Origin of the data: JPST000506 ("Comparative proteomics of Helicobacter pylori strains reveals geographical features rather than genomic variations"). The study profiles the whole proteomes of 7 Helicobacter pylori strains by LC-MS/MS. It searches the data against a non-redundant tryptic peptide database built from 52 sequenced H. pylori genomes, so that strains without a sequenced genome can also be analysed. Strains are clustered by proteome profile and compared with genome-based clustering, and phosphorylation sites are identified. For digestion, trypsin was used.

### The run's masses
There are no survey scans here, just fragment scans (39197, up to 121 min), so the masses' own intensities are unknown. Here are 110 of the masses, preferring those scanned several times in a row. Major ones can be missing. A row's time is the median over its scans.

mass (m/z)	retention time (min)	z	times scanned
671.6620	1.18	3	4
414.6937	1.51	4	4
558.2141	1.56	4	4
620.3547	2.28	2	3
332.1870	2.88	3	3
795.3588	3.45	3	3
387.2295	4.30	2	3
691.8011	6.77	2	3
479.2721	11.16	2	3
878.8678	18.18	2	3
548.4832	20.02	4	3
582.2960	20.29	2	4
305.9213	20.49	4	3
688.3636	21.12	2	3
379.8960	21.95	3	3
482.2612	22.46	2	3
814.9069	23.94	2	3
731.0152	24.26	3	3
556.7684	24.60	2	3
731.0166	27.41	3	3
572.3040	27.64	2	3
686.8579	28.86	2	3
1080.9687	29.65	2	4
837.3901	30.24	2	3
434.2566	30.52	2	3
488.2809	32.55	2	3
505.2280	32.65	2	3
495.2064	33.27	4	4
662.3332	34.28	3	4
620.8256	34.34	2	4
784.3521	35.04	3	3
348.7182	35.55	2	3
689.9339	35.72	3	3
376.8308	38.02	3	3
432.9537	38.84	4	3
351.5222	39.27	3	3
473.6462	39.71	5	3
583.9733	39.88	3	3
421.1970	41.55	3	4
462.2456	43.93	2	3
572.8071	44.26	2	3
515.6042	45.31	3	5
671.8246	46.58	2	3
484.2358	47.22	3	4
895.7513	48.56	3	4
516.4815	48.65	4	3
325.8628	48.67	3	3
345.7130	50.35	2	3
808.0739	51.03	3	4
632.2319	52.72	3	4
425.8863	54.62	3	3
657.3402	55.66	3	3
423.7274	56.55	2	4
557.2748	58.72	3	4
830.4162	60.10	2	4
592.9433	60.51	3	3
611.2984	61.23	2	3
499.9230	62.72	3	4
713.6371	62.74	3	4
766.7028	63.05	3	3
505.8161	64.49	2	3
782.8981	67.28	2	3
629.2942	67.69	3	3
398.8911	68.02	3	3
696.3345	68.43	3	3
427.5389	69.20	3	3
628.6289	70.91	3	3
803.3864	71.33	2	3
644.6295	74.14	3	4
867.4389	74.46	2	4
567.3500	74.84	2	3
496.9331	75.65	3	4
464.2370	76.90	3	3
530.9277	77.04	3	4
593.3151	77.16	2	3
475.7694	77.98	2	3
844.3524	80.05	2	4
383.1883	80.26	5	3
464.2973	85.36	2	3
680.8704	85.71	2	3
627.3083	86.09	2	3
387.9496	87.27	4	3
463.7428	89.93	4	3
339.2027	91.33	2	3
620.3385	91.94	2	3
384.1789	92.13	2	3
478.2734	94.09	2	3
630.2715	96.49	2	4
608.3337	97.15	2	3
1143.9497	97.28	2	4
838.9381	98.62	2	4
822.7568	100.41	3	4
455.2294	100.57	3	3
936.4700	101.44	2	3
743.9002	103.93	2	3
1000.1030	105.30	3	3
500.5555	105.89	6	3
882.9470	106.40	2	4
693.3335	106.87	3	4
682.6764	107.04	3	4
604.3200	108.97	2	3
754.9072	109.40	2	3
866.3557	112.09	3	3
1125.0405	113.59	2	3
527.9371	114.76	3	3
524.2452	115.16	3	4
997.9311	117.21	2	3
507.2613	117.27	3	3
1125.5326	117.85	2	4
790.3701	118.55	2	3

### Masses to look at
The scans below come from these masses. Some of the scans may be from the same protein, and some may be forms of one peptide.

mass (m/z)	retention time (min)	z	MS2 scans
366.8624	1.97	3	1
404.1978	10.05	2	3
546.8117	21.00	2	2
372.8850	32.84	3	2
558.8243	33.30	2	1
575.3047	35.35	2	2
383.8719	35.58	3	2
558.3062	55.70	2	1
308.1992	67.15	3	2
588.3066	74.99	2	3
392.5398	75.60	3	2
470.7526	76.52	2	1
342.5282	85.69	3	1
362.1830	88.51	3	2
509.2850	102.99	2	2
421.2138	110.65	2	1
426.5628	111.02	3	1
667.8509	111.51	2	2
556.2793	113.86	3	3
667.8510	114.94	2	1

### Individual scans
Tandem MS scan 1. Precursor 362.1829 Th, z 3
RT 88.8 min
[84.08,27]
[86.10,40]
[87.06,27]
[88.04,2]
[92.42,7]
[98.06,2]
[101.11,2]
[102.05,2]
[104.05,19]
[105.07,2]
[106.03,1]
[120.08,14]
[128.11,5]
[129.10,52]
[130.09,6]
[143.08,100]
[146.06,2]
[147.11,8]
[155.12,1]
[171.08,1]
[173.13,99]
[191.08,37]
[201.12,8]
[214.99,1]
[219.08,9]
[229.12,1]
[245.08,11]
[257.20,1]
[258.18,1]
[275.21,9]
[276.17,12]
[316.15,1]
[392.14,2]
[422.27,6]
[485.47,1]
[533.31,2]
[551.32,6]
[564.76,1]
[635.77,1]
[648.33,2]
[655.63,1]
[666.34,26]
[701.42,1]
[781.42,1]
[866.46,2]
Annotated peaks: 147.11 [y1 +K] | 275.21 [y2 +K] | 422.27 [y3 +F] | 551.32 [y4 +E] | 666.34 [y5 +D] | 866.46 [y7 +SI] | 219.08 [b2 +SM] | 129.10 [y1-H2O] | 130.09 [y1-NH3] | 257.20 [y2-H2O] | 258.18 [y2-NH3] | 533.31 [y4-H2O] | 648.33 [y5-H2O] | 191.08 [a2] | 316.15 [SID internal] | 392.14 [DEF internal] | 84.08 [immonium K-NH3] | 86.10 [immonium L/I] | 88.04 [immonium D] | 101.11 [immonium K] | 102.05 [immonium E] | 104.05 [immonium M] | 120.08 [immonium F]
Ranking:
1. SMSIDEFKK [0.99]

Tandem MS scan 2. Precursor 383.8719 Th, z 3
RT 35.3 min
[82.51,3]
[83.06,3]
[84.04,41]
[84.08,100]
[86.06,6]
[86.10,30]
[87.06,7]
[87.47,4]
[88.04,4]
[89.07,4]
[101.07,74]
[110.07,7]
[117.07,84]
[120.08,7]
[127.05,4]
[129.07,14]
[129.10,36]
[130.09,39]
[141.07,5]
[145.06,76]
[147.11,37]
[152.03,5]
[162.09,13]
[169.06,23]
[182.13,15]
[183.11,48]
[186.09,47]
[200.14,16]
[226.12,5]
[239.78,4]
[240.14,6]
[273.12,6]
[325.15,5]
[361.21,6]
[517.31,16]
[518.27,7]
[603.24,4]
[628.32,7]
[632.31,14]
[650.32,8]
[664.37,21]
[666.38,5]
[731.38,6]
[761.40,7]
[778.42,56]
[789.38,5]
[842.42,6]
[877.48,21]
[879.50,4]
Annotated peaks: 147.11 [y1 +K] | 361.21 [y3 +VD] | 517.31 [y4 +R] | 664.37 [y5 +F] | 778.42 [y6 +N] | 877.48 [y7 +V] | 145.06 [b2 +SG] | 273.12 [b3 +Q] | 129.10 [y1-H2O] | 130.09 [y1-NH3] | 761.40 [y6-NH3] | 127.05 [b2-H2O] | 117.07 [a2] | 518.27 [FRVD internal] | 84.04 [immonium Q-NH3] | 84.08 [immonium K-NH3] | 87.06 [immonium N] | 88.04 [immonium D] | 101.07 [immonium Q] | 120.08 [immonium F]
Ranking:
1. SGQVNFRVDK [0.99]

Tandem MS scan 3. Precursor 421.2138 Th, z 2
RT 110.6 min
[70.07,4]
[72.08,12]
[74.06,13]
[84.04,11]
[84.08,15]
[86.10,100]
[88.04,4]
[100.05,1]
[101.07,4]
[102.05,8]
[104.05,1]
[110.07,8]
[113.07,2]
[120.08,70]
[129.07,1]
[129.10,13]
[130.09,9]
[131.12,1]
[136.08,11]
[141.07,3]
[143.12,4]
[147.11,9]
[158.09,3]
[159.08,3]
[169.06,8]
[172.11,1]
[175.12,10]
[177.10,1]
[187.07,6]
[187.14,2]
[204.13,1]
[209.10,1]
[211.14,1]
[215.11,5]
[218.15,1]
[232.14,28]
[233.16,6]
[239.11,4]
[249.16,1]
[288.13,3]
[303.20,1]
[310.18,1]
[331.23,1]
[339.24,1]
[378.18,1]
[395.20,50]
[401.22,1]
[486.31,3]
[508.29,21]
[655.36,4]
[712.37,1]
Annotated peaks: 175.12 [y1 +R] | 232.14 [y2 +G] | 395.20 [y3 +Y] | 508.29 [y4 +L] | 655.36 [y5 +F] | 187.07 [b2 +EG] | 158.09 [y1-NH3] | 215.11 [y2-NH3] | 378.18 [y3-NH3] | 169.06 [b2-H2O] | 102.05 [a1] | 159.08 [a2] | 84.04 [immonium E-H2O] | 86.10 [immonium L/I] | 120.08 [immonium F] | 136.08 [immonium Y]
Ranking:
1. EGFLYGR [0.99]

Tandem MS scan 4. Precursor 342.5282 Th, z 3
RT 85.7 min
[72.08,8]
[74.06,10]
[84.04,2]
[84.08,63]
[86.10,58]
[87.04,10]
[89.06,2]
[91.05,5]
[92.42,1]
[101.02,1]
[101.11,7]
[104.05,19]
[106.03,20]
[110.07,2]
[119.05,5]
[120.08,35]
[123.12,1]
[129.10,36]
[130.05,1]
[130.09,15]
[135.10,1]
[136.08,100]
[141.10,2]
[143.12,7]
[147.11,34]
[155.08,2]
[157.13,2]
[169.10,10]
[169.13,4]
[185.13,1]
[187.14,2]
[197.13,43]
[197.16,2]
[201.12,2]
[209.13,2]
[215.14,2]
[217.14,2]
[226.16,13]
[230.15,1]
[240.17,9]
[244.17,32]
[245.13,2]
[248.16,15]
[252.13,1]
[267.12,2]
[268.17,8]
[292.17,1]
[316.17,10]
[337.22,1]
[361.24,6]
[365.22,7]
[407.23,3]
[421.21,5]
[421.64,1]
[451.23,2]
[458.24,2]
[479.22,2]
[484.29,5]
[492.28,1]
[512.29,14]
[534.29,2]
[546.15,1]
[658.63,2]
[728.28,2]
Annotated peaks: 147.11 [y1 +K] | 74.06 [y1^2+] | 248.16 [y2 +T] | 361.24 [y3 +I] | 492.28 [y4 +M] | 292.17 [b2 +KY] | 421.21 [b3 +E] | 534.29 [b4 +L] | 129.10 [y1-H2O] | 130.09 [y1-NH3] | 230.15 [y2-H2O] | 101.11 [a1] | 187.14 [IT-CO internal] | 197.13 [IT-H2O internal] | 215.14 [IT internal] | 84.04 [immonium E-H2O] | 84.08 [immonium K-NH3] | 86.10 [immonium L/I] | 104.05 [immonium M] | 136.08 [immonium Y]
Ranking:
1. KYELMITK [0.99]

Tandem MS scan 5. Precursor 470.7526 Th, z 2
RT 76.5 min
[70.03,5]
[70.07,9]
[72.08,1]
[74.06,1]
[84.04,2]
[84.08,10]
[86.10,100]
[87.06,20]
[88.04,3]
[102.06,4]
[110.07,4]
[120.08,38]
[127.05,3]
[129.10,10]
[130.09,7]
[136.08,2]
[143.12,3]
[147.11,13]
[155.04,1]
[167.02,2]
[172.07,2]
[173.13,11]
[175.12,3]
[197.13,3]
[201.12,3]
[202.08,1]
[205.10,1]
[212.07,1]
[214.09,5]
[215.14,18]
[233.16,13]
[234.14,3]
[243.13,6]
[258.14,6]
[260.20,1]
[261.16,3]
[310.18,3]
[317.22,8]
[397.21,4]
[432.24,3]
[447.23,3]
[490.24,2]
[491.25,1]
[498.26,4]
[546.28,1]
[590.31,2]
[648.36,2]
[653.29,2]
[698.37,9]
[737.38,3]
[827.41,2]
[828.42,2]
Annotated peaks: 147.11 [y1 +K] | 310.18 [y2 +Y] | 397.21 [y3 +S] | 498.26 [y4 +T] | 698.37 [y6 +SL] | 827.41 [y7 +E] | 243.13 [b2 +LE] | 129.10 [y1-H2O] | 130.09 [y1-NH3] | 215.14 [a2] | 173.13 [SL-CO internal] | 201.12 [SL internal] | 74.06 [immonium T] | 84.04 [immonium E-H2O] | 84.08 [immonium K-NH3] | 86.10 [immonium L/I] | 102.06 [immonium E] | 136.08 [immonium Y]
Ranking:
1. LESLTSYK [0.99]

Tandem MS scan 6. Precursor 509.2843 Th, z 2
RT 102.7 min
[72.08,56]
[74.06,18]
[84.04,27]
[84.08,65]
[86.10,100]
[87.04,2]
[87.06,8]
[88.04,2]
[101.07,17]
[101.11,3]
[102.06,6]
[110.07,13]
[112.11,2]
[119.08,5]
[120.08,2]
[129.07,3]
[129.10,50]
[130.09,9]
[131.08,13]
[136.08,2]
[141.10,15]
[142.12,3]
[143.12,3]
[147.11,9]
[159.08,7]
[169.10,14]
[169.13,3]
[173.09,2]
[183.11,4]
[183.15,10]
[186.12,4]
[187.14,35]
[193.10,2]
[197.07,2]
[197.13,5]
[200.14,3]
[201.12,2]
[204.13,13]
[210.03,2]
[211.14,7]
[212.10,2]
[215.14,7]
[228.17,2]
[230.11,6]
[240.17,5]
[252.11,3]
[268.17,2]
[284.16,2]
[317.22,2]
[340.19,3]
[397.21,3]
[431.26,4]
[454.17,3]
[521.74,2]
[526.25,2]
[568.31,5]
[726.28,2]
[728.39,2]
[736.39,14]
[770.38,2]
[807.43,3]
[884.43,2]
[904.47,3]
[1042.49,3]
Annotated peaks: 147.11 [y1 +K] | 397.21 [y3 +YS] | 526.25 [y4 +E] | 736.39 [y6 +PL] | 807.43 [y7 +A] | 904.47 [y8 +P] | 211.14 [b2 +IP] | 129.10 [y1-H2O] | 130.09 [y1-NH3] | 183.15 [a2] | 340.19 [PLE internal] | 84.04 [immonium E-H2O] | 84.08 [immonium K-NH3] | 86.10 [immonium L/I] | 101.11 [immonium K] | 102.06 [immonium E] | 136.08 [immonium Y]
Ranking:
1. IPAPLEYSK [0.99]

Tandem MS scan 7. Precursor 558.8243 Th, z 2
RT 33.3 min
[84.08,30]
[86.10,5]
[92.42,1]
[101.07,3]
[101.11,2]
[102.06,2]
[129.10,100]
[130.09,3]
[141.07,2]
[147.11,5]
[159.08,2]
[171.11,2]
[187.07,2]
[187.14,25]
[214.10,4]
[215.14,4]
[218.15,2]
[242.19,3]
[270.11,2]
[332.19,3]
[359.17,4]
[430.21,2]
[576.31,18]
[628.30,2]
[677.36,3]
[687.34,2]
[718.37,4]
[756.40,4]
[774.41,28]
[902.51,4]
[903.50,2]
Annotated peaks: 147.11 [y1 +K] | 218.15 [y2 +A] | 332.19 [y3 +N] | 576.31 [y5 +PF] | 677.36 [y6 +T] | 774.41 [y7 +P] | 902.51 [y8 +K] | 215.14 [b2 +TL] | 129.10 [y1-H2O] | 130.09 [y1-NH3] | 756.40 [y7-H2O] | 187.14 [a2] | 359.17 [PFN internal] | 430.21 [PFNA internal] | 628.30 [PTPFNA internal] | 84.08 [immonium K-NH3] | 86.10 [immonium L/I] | 101.11 [immonium K]
Ranking:
1. TLKPTPFNAK [0.99]

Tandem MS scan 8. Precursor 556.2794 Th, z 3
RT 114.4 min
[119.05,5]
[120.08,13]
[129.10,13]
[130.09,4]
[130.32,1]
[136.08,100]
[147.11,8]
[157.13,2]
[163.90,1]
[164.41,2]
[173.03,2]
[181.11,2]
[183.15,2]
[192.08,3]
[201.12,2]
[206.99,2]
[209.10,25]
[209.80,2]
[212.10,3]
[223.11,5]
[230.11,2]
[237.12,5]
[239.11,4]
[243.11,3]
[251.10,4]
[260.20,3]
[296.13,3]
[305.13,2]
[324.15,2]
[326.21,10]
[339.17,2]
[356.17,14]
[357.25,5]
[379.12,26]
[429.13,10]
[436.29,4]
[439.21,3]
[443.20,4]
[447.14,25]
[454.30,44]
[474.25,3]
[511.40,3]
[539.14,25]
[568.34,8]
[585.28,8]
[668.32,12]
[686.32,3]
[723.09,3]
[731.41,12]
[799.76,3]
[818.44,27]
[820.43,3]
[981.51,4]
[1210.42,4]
Annotated peaks: 147.11 [y1 +K] | 260.20 [y2 +I] | 357.25 [y3 +P] | 454.30 [y4 +P] | 568.34 [y5 +N] | 731.41 [y6 +Y] | 818.44 [y7 +S] | 981.51 [y8 +Y] | 209.10 [b2 +AH] | 356.17 [b3 +F] | 585.28 [b5 +TQ] | 686.32 [b6 +T] | 129.10 [y1-H2O] | 130.09 [y1-NH3] | 436.29 [y4-H2O] | 439.21 [b4-H2O] | 668.32 [b6-H2O] | 181.11 [a2] | 212.10 [NP internal] | 223.11 [YS-CO internal] | 230.11 [TQ internal] | 251.10 [YS internal] | 120.08 [immonium F] | 136.08 [immonium Y]
Ranking:
1. AHFTQTYSYNPPIK [0.99]

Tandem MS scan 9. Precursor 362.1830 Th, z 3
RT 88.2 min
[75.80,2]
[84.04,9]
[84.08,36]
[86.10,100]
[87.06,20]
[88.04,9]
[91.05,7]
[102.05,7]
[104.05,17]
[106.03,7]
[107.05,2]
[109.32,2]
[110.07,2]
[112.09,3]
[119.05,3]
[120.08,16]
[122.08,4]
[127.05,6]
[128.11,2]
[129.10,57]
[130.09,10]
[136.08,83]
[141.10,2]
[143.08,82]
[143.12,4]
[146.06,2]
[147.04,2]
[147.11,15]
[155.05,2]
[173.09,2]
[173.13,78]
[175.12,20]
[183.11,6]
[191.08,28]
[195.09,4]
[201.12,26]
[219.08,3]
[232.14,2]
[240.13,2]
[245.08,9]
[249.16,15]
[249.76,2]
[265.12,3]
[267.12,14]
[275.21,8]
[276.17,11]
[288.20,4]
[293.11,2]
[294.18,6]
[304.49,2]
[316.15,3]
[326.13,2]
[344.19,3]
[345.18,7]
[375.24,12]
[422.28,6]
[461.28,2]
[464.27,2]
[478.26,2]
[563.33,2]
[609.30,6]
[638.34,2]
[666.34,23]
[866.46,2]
Same precursor as scan 1. Recurring here: that scan's b2, y1, y2, y3, y5 and y7.
Annotated peaks: 147.11 [y1 +K] | 275.21 [y2 +K] | 422.28 [y3 +F] | 666.34 [y5 +DE] | 866.46 [y7 +SI] | 219.08 [b2 +SM] | 129.10 [y1-H2O] | 130.09 [y1-NH3] | 191.08 [a2] | 316.15 [SID internal] | 84.04 [immonium E-H2O] | 84.08 [immonium K-NH3] | 86.10 [immonium L/I] | 88.04 [immonium D] | 102.05 [immonium E] | 104.05 [immonium M] | 120.08 [immonium F]
Ranking:
1. SMSIDEFKK [0.95]

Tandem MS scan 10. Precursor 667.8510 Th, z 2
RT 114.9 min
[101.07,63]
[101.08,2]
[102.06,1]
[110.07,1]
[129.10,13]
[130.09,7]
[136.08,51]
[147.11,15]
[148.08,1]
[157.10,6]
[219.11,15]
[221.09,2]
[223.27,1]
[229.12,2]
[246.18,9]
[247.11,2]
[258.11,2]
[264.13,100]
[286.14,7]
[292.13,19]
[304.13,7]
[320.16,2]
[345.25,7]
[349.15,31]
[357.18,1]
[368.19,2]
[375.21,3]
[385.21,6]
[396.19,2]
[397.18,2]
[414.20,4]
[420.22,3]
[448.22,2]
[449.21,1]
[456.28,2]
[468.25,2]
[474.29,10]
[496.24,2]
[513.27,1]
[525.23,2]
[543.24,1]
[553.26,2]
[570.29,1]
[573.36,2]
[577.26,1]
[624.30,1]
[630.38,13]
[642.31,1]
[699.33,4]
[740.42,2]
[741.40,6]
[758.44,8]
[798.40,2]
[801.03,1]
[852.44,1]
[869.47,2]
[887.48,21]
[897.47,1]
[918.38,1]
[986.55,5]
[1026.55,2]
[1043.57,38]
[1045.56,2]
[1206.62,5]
Annotated peaks: 147.11 [y1 +K] | 246.18 [y2 +V] | 345.25 [y3 +V] | 474.29 [y4 +E] | 573.36 [y5 +V] | 630.38 [y6 +G] | 758.44 [y7 +Q] | 887.48 [y8 +E] | 986.55 [y9 +V] | 1043.57 [y10 +G] | 292.13 [b2 +[Carbamidomethyl]-AY] | 349.15 [b3 +G] | 448.22 [b4 +V] | 577.26 [b5 +E] | 129.10 [y1-H2O] | 130.09 [y1-NH3] | 456.28 [y4-H2O] | 740.42 [y7-H2O] | 869.47 [y8-H2O] | 1026.55 [y10-NH3] | 101.07 [a1] | 264.13 [a2] | 420.22 [a4] | 157.10 [GV internal] | 221.09 [YG internal] | 229.12 [VE internal] | 258.11 [EQ internal] | 286.14 [GVE internal] | 320.16 [YGV internal] | 357.18 [VEQ internal] | 385.21 [GVEV internal] | 414.20 [GVEQ internal] | 102.06 [immonium E] | 136.08 [immonium Y]
Ranking:
1. [Carbamidomethyl]-AYGVEQGVEVVK [0.70]
2. other [0.30]

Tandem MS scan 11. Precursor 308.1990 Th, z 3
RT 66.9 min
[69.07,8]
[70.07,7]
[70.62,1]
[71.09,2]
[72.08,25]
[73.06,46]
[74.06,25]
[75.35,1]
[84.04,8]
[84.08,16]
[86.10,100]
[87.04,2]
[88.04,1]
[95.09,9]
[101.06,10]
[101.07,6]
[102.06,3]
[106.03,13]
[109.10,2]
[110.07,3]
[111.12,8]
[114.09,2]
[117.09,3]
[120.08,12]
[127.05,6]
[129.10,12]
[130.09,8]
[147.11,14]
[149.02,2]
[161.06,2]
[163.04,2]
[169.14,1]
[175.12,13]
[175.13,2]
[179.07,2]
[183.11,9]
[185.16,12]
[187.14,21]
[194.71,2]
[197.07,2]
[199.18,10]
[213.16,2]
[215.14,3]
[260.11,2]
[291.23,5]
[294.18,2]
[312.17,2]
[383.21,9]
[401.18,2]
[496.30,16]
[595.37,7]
Annotated peaks: 175.12 [y1 +R] | 383.21 [y3 +AH] | 496.30 [y4 +I] | 595.37 [y5 +V] | 215.14 [b2 +TL] | 74.06 [a1] | 187.14 [a2] | 185.16 [IV-CO internal] | 213.16 [IV internal] | 72.08 [immonium V] | 86.10 [immonium L/I] | 110.07 [immonium H]
Ranking:
1. TLIVIAHR [0.95]

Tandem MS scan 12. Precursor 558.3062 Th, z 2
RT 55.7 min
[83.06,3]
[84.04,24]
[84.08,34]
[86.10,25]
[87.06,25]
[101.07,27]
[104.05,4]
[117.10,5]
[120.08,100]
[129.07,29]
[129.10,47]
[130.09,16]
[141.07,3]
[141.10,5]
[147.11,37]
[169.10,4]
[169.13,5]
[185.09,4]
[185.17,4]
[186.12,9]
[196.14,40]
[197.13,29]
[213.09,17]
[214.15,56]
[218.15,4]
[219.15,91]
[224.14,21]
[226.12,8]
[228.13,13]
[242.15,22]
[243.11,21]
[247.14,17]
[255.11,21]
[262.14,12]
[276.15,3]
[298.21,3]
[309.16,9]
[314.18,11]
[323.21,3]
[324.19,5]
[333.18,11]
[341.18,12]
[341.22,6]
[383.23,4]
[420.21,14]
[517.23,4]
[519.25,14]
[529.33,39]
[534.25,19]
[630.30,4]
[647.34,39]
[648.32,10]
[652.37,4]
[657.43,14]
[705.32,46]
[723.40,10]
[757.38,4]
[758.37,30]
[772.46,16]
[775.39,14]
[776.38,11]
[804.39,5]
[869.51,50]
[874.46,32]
Annotated peaks: 147.11 [y1 +K] | 262.14 [y2 +D] | 420.21 [y4 +GT] | 534.25 [y5 +N] | 647.34 [y6 +L] | 775.39 [y7 +Q] | 874.46 [y8 +V] | 242.15 [b2 +QI] | 341.22 [b3 +V] | 129.10 [y1-H2O] | 130.09 [y1-NH3] | 517.23 [y5-NH3] | 630.30 [y6-NH3] | 757.38 [y7-H2O] | 758.37 [y7-NH3] | 224.14 [b2-H2O] | 323.21 [b3-H2O] | 324.19 [b3-NH3] | 101.07 [a1] | 214.15 [a2] | 84.04 [immonium Q-NH3] | 84.08 [immonium K-NH3] | 86.10 [immonium L/I] | 87.06 [immonium N]
Ranking:
1. QIVQLNGTDK [0.99]

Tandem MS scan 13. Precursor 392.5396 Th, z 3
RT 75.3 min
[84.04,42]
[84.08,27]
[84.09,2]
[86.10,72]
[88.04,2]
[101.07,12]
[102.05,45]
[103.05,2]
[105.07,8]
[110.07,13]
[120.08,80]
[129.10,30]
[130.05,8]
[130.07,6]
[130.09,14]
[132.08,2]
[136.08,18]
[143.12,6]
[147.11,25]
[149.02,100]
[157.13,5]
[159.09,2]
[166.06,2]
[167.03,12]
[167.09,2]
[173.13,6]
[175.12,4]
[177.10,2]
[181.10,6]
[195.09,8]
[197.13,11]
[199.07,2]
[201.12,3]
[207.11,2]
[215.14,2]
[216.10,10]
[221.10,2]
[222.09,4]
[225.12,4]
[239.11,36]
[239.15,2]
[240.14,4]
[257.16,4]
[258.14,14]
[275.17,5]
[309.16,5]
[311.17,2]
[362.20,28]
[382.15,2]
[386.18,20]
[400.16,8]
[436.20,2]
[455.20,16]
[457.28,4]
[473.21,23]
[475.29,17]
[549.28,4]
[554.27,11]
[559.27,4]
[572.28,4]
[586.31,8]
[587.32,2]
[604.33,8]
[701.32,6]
Annotated peaks: 147.11 [y1 +K] | 275.17 [y2 +Q] | 362.20 [y3 +S] | 475.29 [y4 +L] | 604.33 [y5 +E] | 239.11 [b2 +TH] | 386.18 [b3 +F] | 473.21 [b4 +S] | 572.28 [b5 +V] | 701.32 [b6 +E] | 129.10 [y1-H2O] | 130.09 [y1-NH3] | 257.16 [y2-H2O] | 258.14 [y2-NH3] | 457.28 [y4-H2O] | 586.31 [y5-H2O] | 221.10 [b2-H2O] | 455.20 [b4-H2O] | 554.27 [b5-H2O] | 173.13 [LS-CO internal] | 201.12 [LS internal] | 216.10 [SQ internal] | 84.04 [immonium E-H2O] | 84.08 [immonium K-NH3] | 86.10 [immonium L/I] | 101.07 [immonium Q] | 102.05 [immonium E] | 110.07 [immonium H] | 120.08 [immonium F]
Ranking:
1. THFSVELSQK [0.99]

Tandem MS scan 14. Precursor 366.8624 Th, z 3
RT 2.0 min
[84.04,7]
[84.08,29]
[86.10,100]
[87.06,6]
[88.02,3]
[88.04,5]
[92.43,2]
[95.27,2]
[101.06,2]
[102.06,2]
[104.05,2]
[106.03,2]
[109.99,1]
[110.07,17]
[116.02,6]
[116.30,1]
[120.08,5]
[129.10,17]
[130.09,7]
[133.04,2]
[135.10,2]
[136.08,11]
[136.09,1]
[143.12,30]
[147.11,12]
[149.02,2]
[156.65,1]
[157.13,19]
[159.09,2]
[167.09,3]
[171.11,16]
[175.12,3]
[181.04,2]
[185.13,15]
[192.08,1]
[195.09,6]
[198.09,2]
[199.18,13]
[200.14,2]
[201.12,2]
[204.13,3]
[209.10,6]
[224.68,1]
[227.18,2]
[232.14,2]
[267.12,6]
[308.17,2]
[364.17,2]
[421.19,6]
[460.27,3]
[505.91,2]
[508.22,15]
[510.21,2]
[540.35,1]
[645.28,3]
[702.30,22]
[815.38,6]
Annotated peaks: 147.11 [y1 +K] | 204.13 [y2 +G] | 364.17 [y3 +C[Carbamidomethyl]] | 421.19 [y4 +G] | 508.22 [y5 +S] | 645.28 [y6 +H] | 702.30 [y7 +G] | 815.38 [y8 +I] | 171.11 [b2 +VA] | 129.10 [y1-H2O] | 130.09 [y1-NH3] | 143.12 [a2] | 157.13 [AL-CO internal] | 167.09 [GH-CO internal] | 185.13 [AL internal] | 195.09 [GH internal] | 199.18 [LI-CO internal] | 227.18 [LI internal] | 308.17 [IGH internal] | 84.08 [immonium K-NH3] | 86.10 [immonium L/I] | 110.07 [immonium H] | 133.04 [immonium C(cam)]
Ranking:
1. VALIGHSGC[Carbamidomethyl]GK [0.99]

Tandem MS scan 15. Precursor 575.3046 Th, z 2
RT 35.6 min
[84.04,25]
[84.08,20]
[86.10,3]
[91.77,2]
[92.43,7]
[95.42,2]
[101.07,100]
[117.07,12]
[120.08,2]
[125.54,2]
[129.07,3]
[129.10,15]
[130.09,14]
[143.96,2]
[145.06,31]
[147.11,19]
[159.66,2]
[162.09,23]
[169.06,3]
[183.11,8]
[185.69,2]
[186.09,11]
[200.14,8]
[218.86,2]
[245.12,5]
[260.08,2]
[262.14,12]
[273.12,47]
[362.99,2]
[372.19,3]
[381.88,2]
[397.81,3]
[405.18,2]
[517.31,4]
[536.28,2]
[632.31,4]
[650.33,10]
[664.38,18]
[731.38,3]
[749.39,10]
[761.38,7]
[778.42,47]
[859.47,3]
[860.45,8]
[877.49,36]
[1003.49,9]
The same neutral mass as scan 2, at another charge and at about the same time. Shared peaks include that scan's b2, b3, y1, y4, y5, y6 and y7.
Annotated peaks: 147.11 [y1 +K] | 262.14 [y2 +D] | 517.31 [y4 +RV] | 664.38 [y5 +F] | 778.42 [y6 +N] | 877.49 [y7 +V] | 145.06 [b2 +SG] | 273.12 [b3 +Q] | 372.19 [b4 +V] | 1003.49 [b9] | 129.10 [y1-H2O] | 130.09 [y1-NH3] | 859.47 [y7-H2O] | 860.45 [y7-NH3] | 117.07 [a2] | 245.12 [a3] | 186.09 [GQ internal] | 84.04 [immonium Q-NH3] | 84.08 [immonium K-NH3] | 101.07 [immonium Q] | 120.08 [immonium F]
Ranking:
1. SGQVNFRVDK [0.99]

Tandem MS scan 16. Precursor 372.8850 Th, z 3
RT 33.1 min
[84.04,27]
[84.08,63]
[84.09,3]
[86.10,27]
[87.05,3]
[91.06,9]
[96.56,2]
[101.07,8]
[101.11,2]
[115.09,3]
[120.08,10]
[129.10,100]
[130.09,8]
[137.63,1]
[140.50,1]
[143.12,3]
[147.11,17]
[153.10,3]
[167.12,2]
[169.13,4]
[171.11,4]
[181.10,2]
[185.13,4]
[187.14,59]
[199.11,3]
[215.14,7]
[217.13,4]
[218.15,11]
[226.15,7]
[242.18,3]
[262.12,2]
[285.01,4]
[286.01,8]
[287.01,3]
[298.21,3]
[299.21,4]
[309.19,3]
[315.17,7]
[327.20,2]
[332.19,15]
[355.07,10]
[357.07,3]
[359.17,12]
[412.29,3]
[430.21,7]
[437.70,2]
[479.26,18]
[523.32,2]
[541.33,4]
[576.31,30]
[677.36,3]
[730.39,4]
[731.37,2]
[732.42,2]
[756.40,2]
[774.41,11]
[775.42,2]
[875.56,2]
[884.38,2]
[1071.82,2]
Same neutral mass as scan 7, in a different charge state and at about the same time. Shared peaks include that scan's b2, y1, y2, y3, y5, y6 and y7.
Annotated peaks: 147.11 [y1 +K] | 218.15 [y2 +A] | 332.19 [y3 +N] | 479.26 [y4 +F] | 576.31 [y5 +P] | 677.36 [y6 +T] | 774.41 [y7 +P] | 215.14 [b2 +TL] | 541.33 [b5 +KPT] | 129.10 [y1-H2O] | 130.09 [y1-NH3] | 315.17 [y3-NH3] | 756.40 [y7-H2O] | 523.32 [b5-H2O] | 187.14 [a2] | 171.11 [PT-CO internal] | 181.10 [PT-H2O internal] | 199.11 [PT internal] | 226.15 [KP internal] | 242.18 [LK internal] | 262.12 [FN internal] | 309.19 [KPT-H2O internal] | 327.20 [KPT internal] | 359.17 [PFN internal] | 430.21 [PFNA internal] | 84.08 [immonium K-NH3] | 86.10 [immonium L/I] | 87.05 [immonium N] | 101.11 [immonium K] | 120.08 [immonium F]
Ranking:
1. TLKPTPFNAK [0.99]

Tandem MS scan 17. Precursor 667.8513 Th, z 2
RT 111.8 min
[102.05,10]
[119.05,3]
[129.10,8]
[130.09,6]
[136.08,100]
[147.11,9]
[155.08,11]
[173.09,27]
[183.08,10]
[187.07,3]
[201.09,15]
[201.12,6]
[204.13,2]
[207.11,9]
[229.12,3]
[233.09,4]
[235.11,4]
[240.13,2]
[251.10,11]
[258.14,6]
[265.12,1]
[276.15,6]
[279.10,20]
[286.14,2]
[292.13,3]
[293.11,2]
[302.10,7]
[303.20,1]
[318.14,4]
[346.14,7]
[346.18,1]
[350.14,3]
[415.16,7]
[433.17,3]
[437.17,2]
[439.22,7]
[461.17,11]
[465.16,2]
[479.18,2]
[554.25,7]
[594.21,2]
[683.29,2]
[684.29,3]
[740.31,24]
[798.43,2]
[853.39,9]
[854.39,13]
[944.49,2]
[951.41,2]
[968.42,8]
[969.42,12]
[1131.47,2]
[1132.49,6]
Annotated peaks: 147.11 [y1 +K] | 944.49 [y8] | 235.11 [b2 +AY] | 292.13 [b3 +G] | 129.10 [y1-H2O] | 130.09 [y1-NH3] | 798.43 [y7-NH3] | 207.11 [a2] | 286.14 [GVE internal] | 102.05 [immonium E] | 136.08 [immonium Y]
Ranking:
1. AYGVEQGVE[Carbamidomethyl]VVK [0.25]
2. other [0.75]

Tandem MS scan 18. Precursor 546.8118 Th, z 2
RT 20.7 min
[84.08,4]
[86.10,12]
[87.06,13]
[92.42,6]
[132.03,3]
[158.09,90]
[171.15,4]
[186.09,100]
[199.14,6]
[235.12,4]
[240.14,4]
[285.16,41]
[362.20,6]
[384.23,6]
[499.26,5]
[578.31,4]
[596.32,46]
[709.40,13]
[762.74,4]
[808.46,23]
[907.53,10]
Annotated peaks: 362.20 [y4] | 499.26 [y5 +H] | 596.32 [y6 +P] | 709.40 [y7 +L] | 808.46 [y8 +V] | 907.53 [y9 +V] | 186.09 [b2 +[Carbamidomethyl]-GA] | 285.16 [b3 +V] | 384.23 [b4 +V] | 578.31 [y6-H2O] | 87.06 [a1] | 158.09 [a2] | 171.15 [VV-CO internal] | 199.14 [VV internal] | 235.12 [PH internal] | 84.08 [immonium K-NH3] | 86.10 [immonium L/I]
Ranking:
1. [Carbamidomethyl]-GAVVLPHGTGK [0.70]
2. other [0.30]

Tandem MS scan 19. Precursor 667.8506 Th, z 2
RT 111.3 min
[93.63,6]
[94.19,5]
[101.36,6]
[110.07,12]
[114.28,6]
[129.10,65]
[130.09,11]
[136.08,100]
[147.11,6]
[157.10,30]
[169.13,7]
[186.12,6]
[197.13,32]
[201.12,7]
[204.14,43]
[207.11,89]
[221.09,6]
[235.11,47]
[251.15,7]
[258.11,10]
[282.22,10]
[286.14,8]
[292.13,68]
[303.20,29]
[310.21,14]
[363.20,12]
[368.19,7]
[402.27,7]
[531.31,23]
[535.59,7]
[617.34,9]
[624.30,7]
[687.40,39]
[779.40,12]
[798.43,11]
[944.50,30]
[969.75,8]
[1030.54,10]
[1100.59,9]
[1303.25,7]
Annotated peaks: none
Ranking: unidentified

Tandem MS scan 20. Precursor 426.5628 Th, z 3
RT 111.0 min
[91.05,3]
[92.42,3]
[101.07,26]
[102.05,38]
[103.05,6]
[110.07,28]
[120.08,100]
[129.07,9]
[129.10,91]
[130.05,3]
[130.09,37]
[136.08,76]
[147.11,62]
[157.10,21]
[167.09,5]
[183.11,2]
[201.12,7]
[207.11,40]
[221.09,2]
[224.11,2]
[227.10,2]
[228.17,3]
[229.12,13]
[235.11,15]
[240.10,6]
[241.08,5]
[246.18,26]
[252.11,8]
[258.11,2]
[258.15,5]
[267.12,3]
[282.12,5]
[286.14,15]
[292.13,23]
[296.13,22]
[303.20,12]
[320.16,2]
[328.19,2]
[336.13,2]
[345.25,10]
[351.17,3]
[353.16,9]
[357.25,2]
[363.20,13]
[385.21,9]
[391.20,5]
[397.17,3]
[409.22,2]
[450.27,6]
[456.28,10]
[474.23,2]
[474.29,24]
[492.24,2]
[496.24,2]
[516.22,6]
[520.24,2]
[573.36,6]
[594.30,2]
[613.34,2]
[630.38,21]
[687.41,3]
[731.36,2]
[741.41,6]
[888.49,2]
Annotated peaks: 147.11 [y1 +K] | 246.18 [y2 +V] | 345.25 [y3 +V] | 474.29 [y4 +E] | 573.36 [y5 +V] | 630.38 [y6 +G] | 235.11 [b2 +AY] | 292.13 [b3 +G] | 391.20 [b4 +V] | 520.24 [b5 +E] | 129.10 [y1-H2O] | 130.09 [y1-NH3] | 228.17 [y2-H2O] | 456.28 [y4-H2O] | 741.41 [y7-NH3] | 207.11 [a2] | 363.20 [a4] | 492.24 [a5] | 157.10 [GV internal] | 201.12 [VE-CO internal] | 221.09 [YG internal] | 229.12 [VE internal] | 240.10 [EQ-H2O internal] | 258.11 [EQ internal] | 286.14 [GVE internal] | 320.16 [YGV internal] | 328.19 [VEV internal] | 385.21 [GVEV internal] | 101.07 [immonium Q] | 102.05 [immonium E] | 136.08 [immonium Y]
Ranking:
1. AYGVEQGVEVVK [0.99]

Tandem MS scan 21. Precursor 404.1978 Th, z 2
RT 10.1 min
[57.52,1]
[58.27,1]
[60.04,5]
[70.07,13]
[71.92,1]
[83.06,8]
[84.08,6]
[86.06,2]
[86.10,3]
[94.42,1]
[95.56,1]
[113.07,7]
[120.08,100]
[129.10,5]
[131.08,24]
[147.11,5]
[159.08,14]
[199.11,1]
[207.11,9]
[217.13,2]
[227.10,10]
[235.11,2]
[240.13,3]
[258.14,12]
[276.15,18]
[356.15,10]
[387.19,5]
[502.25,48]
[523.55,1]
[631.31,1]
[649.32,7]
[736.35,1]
Annotated peaks: 147.11 [y1 +K] | 276.15 [y2 +E] | 502.25 [y4 +PE] | 649.32 [y5 +F] | 736.35 [y6 +S] | 159.08 [b2 +AS] | 129.10 [y1-H2O] | 258.14 [y2-H2O] | 387.19 [y3-H2O] | 631.31 [y5-H2O] | 131.08 [a2] | 199.11 [PE-CO internal] | 207.11 [SF-CO internal] | 227.10 [PE internal] | 235.11 [SF internal] | 356.15 [PEE internal] | 60.04 [immonium S] | 70.07 [immonium P] | 84.08 [immonium K-NH3] | 120.08 [immonium F]
Ranking:
1. ASFPEEK [0.99]

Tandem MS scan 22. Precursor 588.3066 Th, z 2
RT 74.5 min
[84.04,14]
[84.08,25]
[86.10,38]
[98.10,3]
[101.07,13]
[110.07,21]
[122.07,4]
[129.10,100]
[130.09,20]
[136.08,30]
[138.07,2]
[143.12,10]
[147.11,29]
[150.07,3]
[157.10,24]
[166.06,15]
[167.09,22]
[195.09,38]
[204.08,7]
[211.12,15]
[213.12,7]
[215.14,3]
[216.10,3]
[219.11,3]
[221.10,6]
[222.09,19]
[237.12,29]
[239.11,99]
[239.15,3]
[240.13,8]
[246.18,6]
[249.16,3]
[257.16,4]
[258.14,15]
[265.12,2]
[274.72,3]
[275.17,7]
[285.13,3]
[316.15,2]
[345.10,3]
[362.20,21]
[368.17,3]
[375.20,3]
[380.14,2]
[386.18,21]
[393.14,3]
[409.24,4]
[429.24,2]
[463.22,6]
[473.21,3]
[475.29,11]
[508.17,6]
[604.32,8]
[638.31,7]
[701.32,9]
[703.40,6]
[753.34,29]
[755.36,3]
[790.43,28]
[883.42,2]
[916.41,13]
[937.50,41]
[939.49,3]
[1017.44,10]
The same neutral mass as scan 13, in a different charge state. The peaks in common include that scan's b3, b4, b6, y1, y2, y3, y4 and y5.
Annotated peaks: 147.11 [y1 +K] | 275.17 [y2 +Q] | 362.20 [y3 +S] | 475.29 [y4 +L] | 604.32 [y5 +E] | 703.40 [y6 +V] | 790.43 [y7 +S] | 937.50 [y8 +F] | 239.11 [b2 +TH] | 386.18 [b3 +F] | 473.21 [b4 +S] | 701.32 [b6 +VE] | 129.10 [y1-H2O] | 130.09 [y1-NH3] | 257.16 [y2-H2O] | 258.14 [y2-NH3] | 221.10 [b2-H2O] | 368.17 [b3-H2O] | 211.12 [a2] | 216.10 [SQ internal] | 285.13 [HF internal] | 316.15 [SVE internal] | 463.22 [FSVE internal] | 84.04 [immonium E-H2O] | 84.08 [immonium K-NH3] | 86.10 [immonium L/I] | 101.07 [immonium Q] | 110.07 [immonium H]
Ranking:
1. THFSVELSQK [0.99]

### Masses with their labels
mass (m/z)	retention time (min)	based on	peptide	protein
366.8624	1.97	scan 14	VALIGHSGC[Carbamidomethyl]GK	Multidrug transporter (A0A083YGM0)
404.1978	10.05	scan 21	ASFPEEK	rplA
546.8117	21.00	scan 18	[Carbamidomethyl]-GAVVLPHGTGK (uncertain)	rplA, if the peptide is right
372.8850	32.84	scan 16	TLKPTPFNAK	fabH
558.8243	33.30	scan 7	TLKPTPFNAK	fabH
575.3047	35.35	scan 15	SGQVNFRVDK	rplA
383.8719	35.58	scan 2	SGQVNFRVDK	rplA
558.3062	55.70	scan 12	QIVQLNGTDK	fliG
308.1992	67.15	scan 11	TLIVIAHR	Multidrug transporter (A0A083YGM0)
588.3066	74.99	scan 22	THFSVELSQK	ribC
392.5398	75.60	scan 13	THFSVELSQK	ribC
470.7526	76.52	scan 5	LESLTSYK	fliG
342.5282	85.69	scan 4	KYELMITK	ABC transporter permease (A0AAE7AQY8)
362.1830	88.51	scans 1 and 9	SMSIDEFKK	Outer membrane protein (A0AAC8MZW6)
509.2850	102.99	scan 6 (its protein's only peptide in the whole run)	IPAPLEYSK	trmD (rests on one peptide)
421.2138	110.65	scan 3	EGFLYGR	dapE
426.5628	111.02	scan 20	AYGVEQGVEVVK	rplA
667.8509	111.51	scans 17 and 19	AYGVEQGVE[Carbamidomethyl]VVK (only a guess)	rplA, if the peptide is right
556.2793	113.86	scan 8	AHFTQTYSYNPPIK	psd
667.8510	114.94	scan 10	[Carbamidomethyl]-AYGVEQGVEVVK (uncertain)	rplA, if the peptide is right

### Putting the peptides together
- Scans 2, 15, 20 and 21: 3 peptides of Large ribosomal subunit protein uL1 (rplA, P56029). These scans cover residues 21-32, 159-168 and 179-185 of its 234 residues. Scans 10, 17 and 18 may belong here too.
- Scans 5 and 12: 2 peptides of Flagellar motor switch protein FliG (fliG, O25119). These scans cover residues 52-61 and 195-202 of its 343 residues.
- Scans 11 and 14: 2 peptides of Multidrug transporter (BB406_02695, A0A083YGM0). These scans cover residues 394-404 and 550-557 of its 578 residues.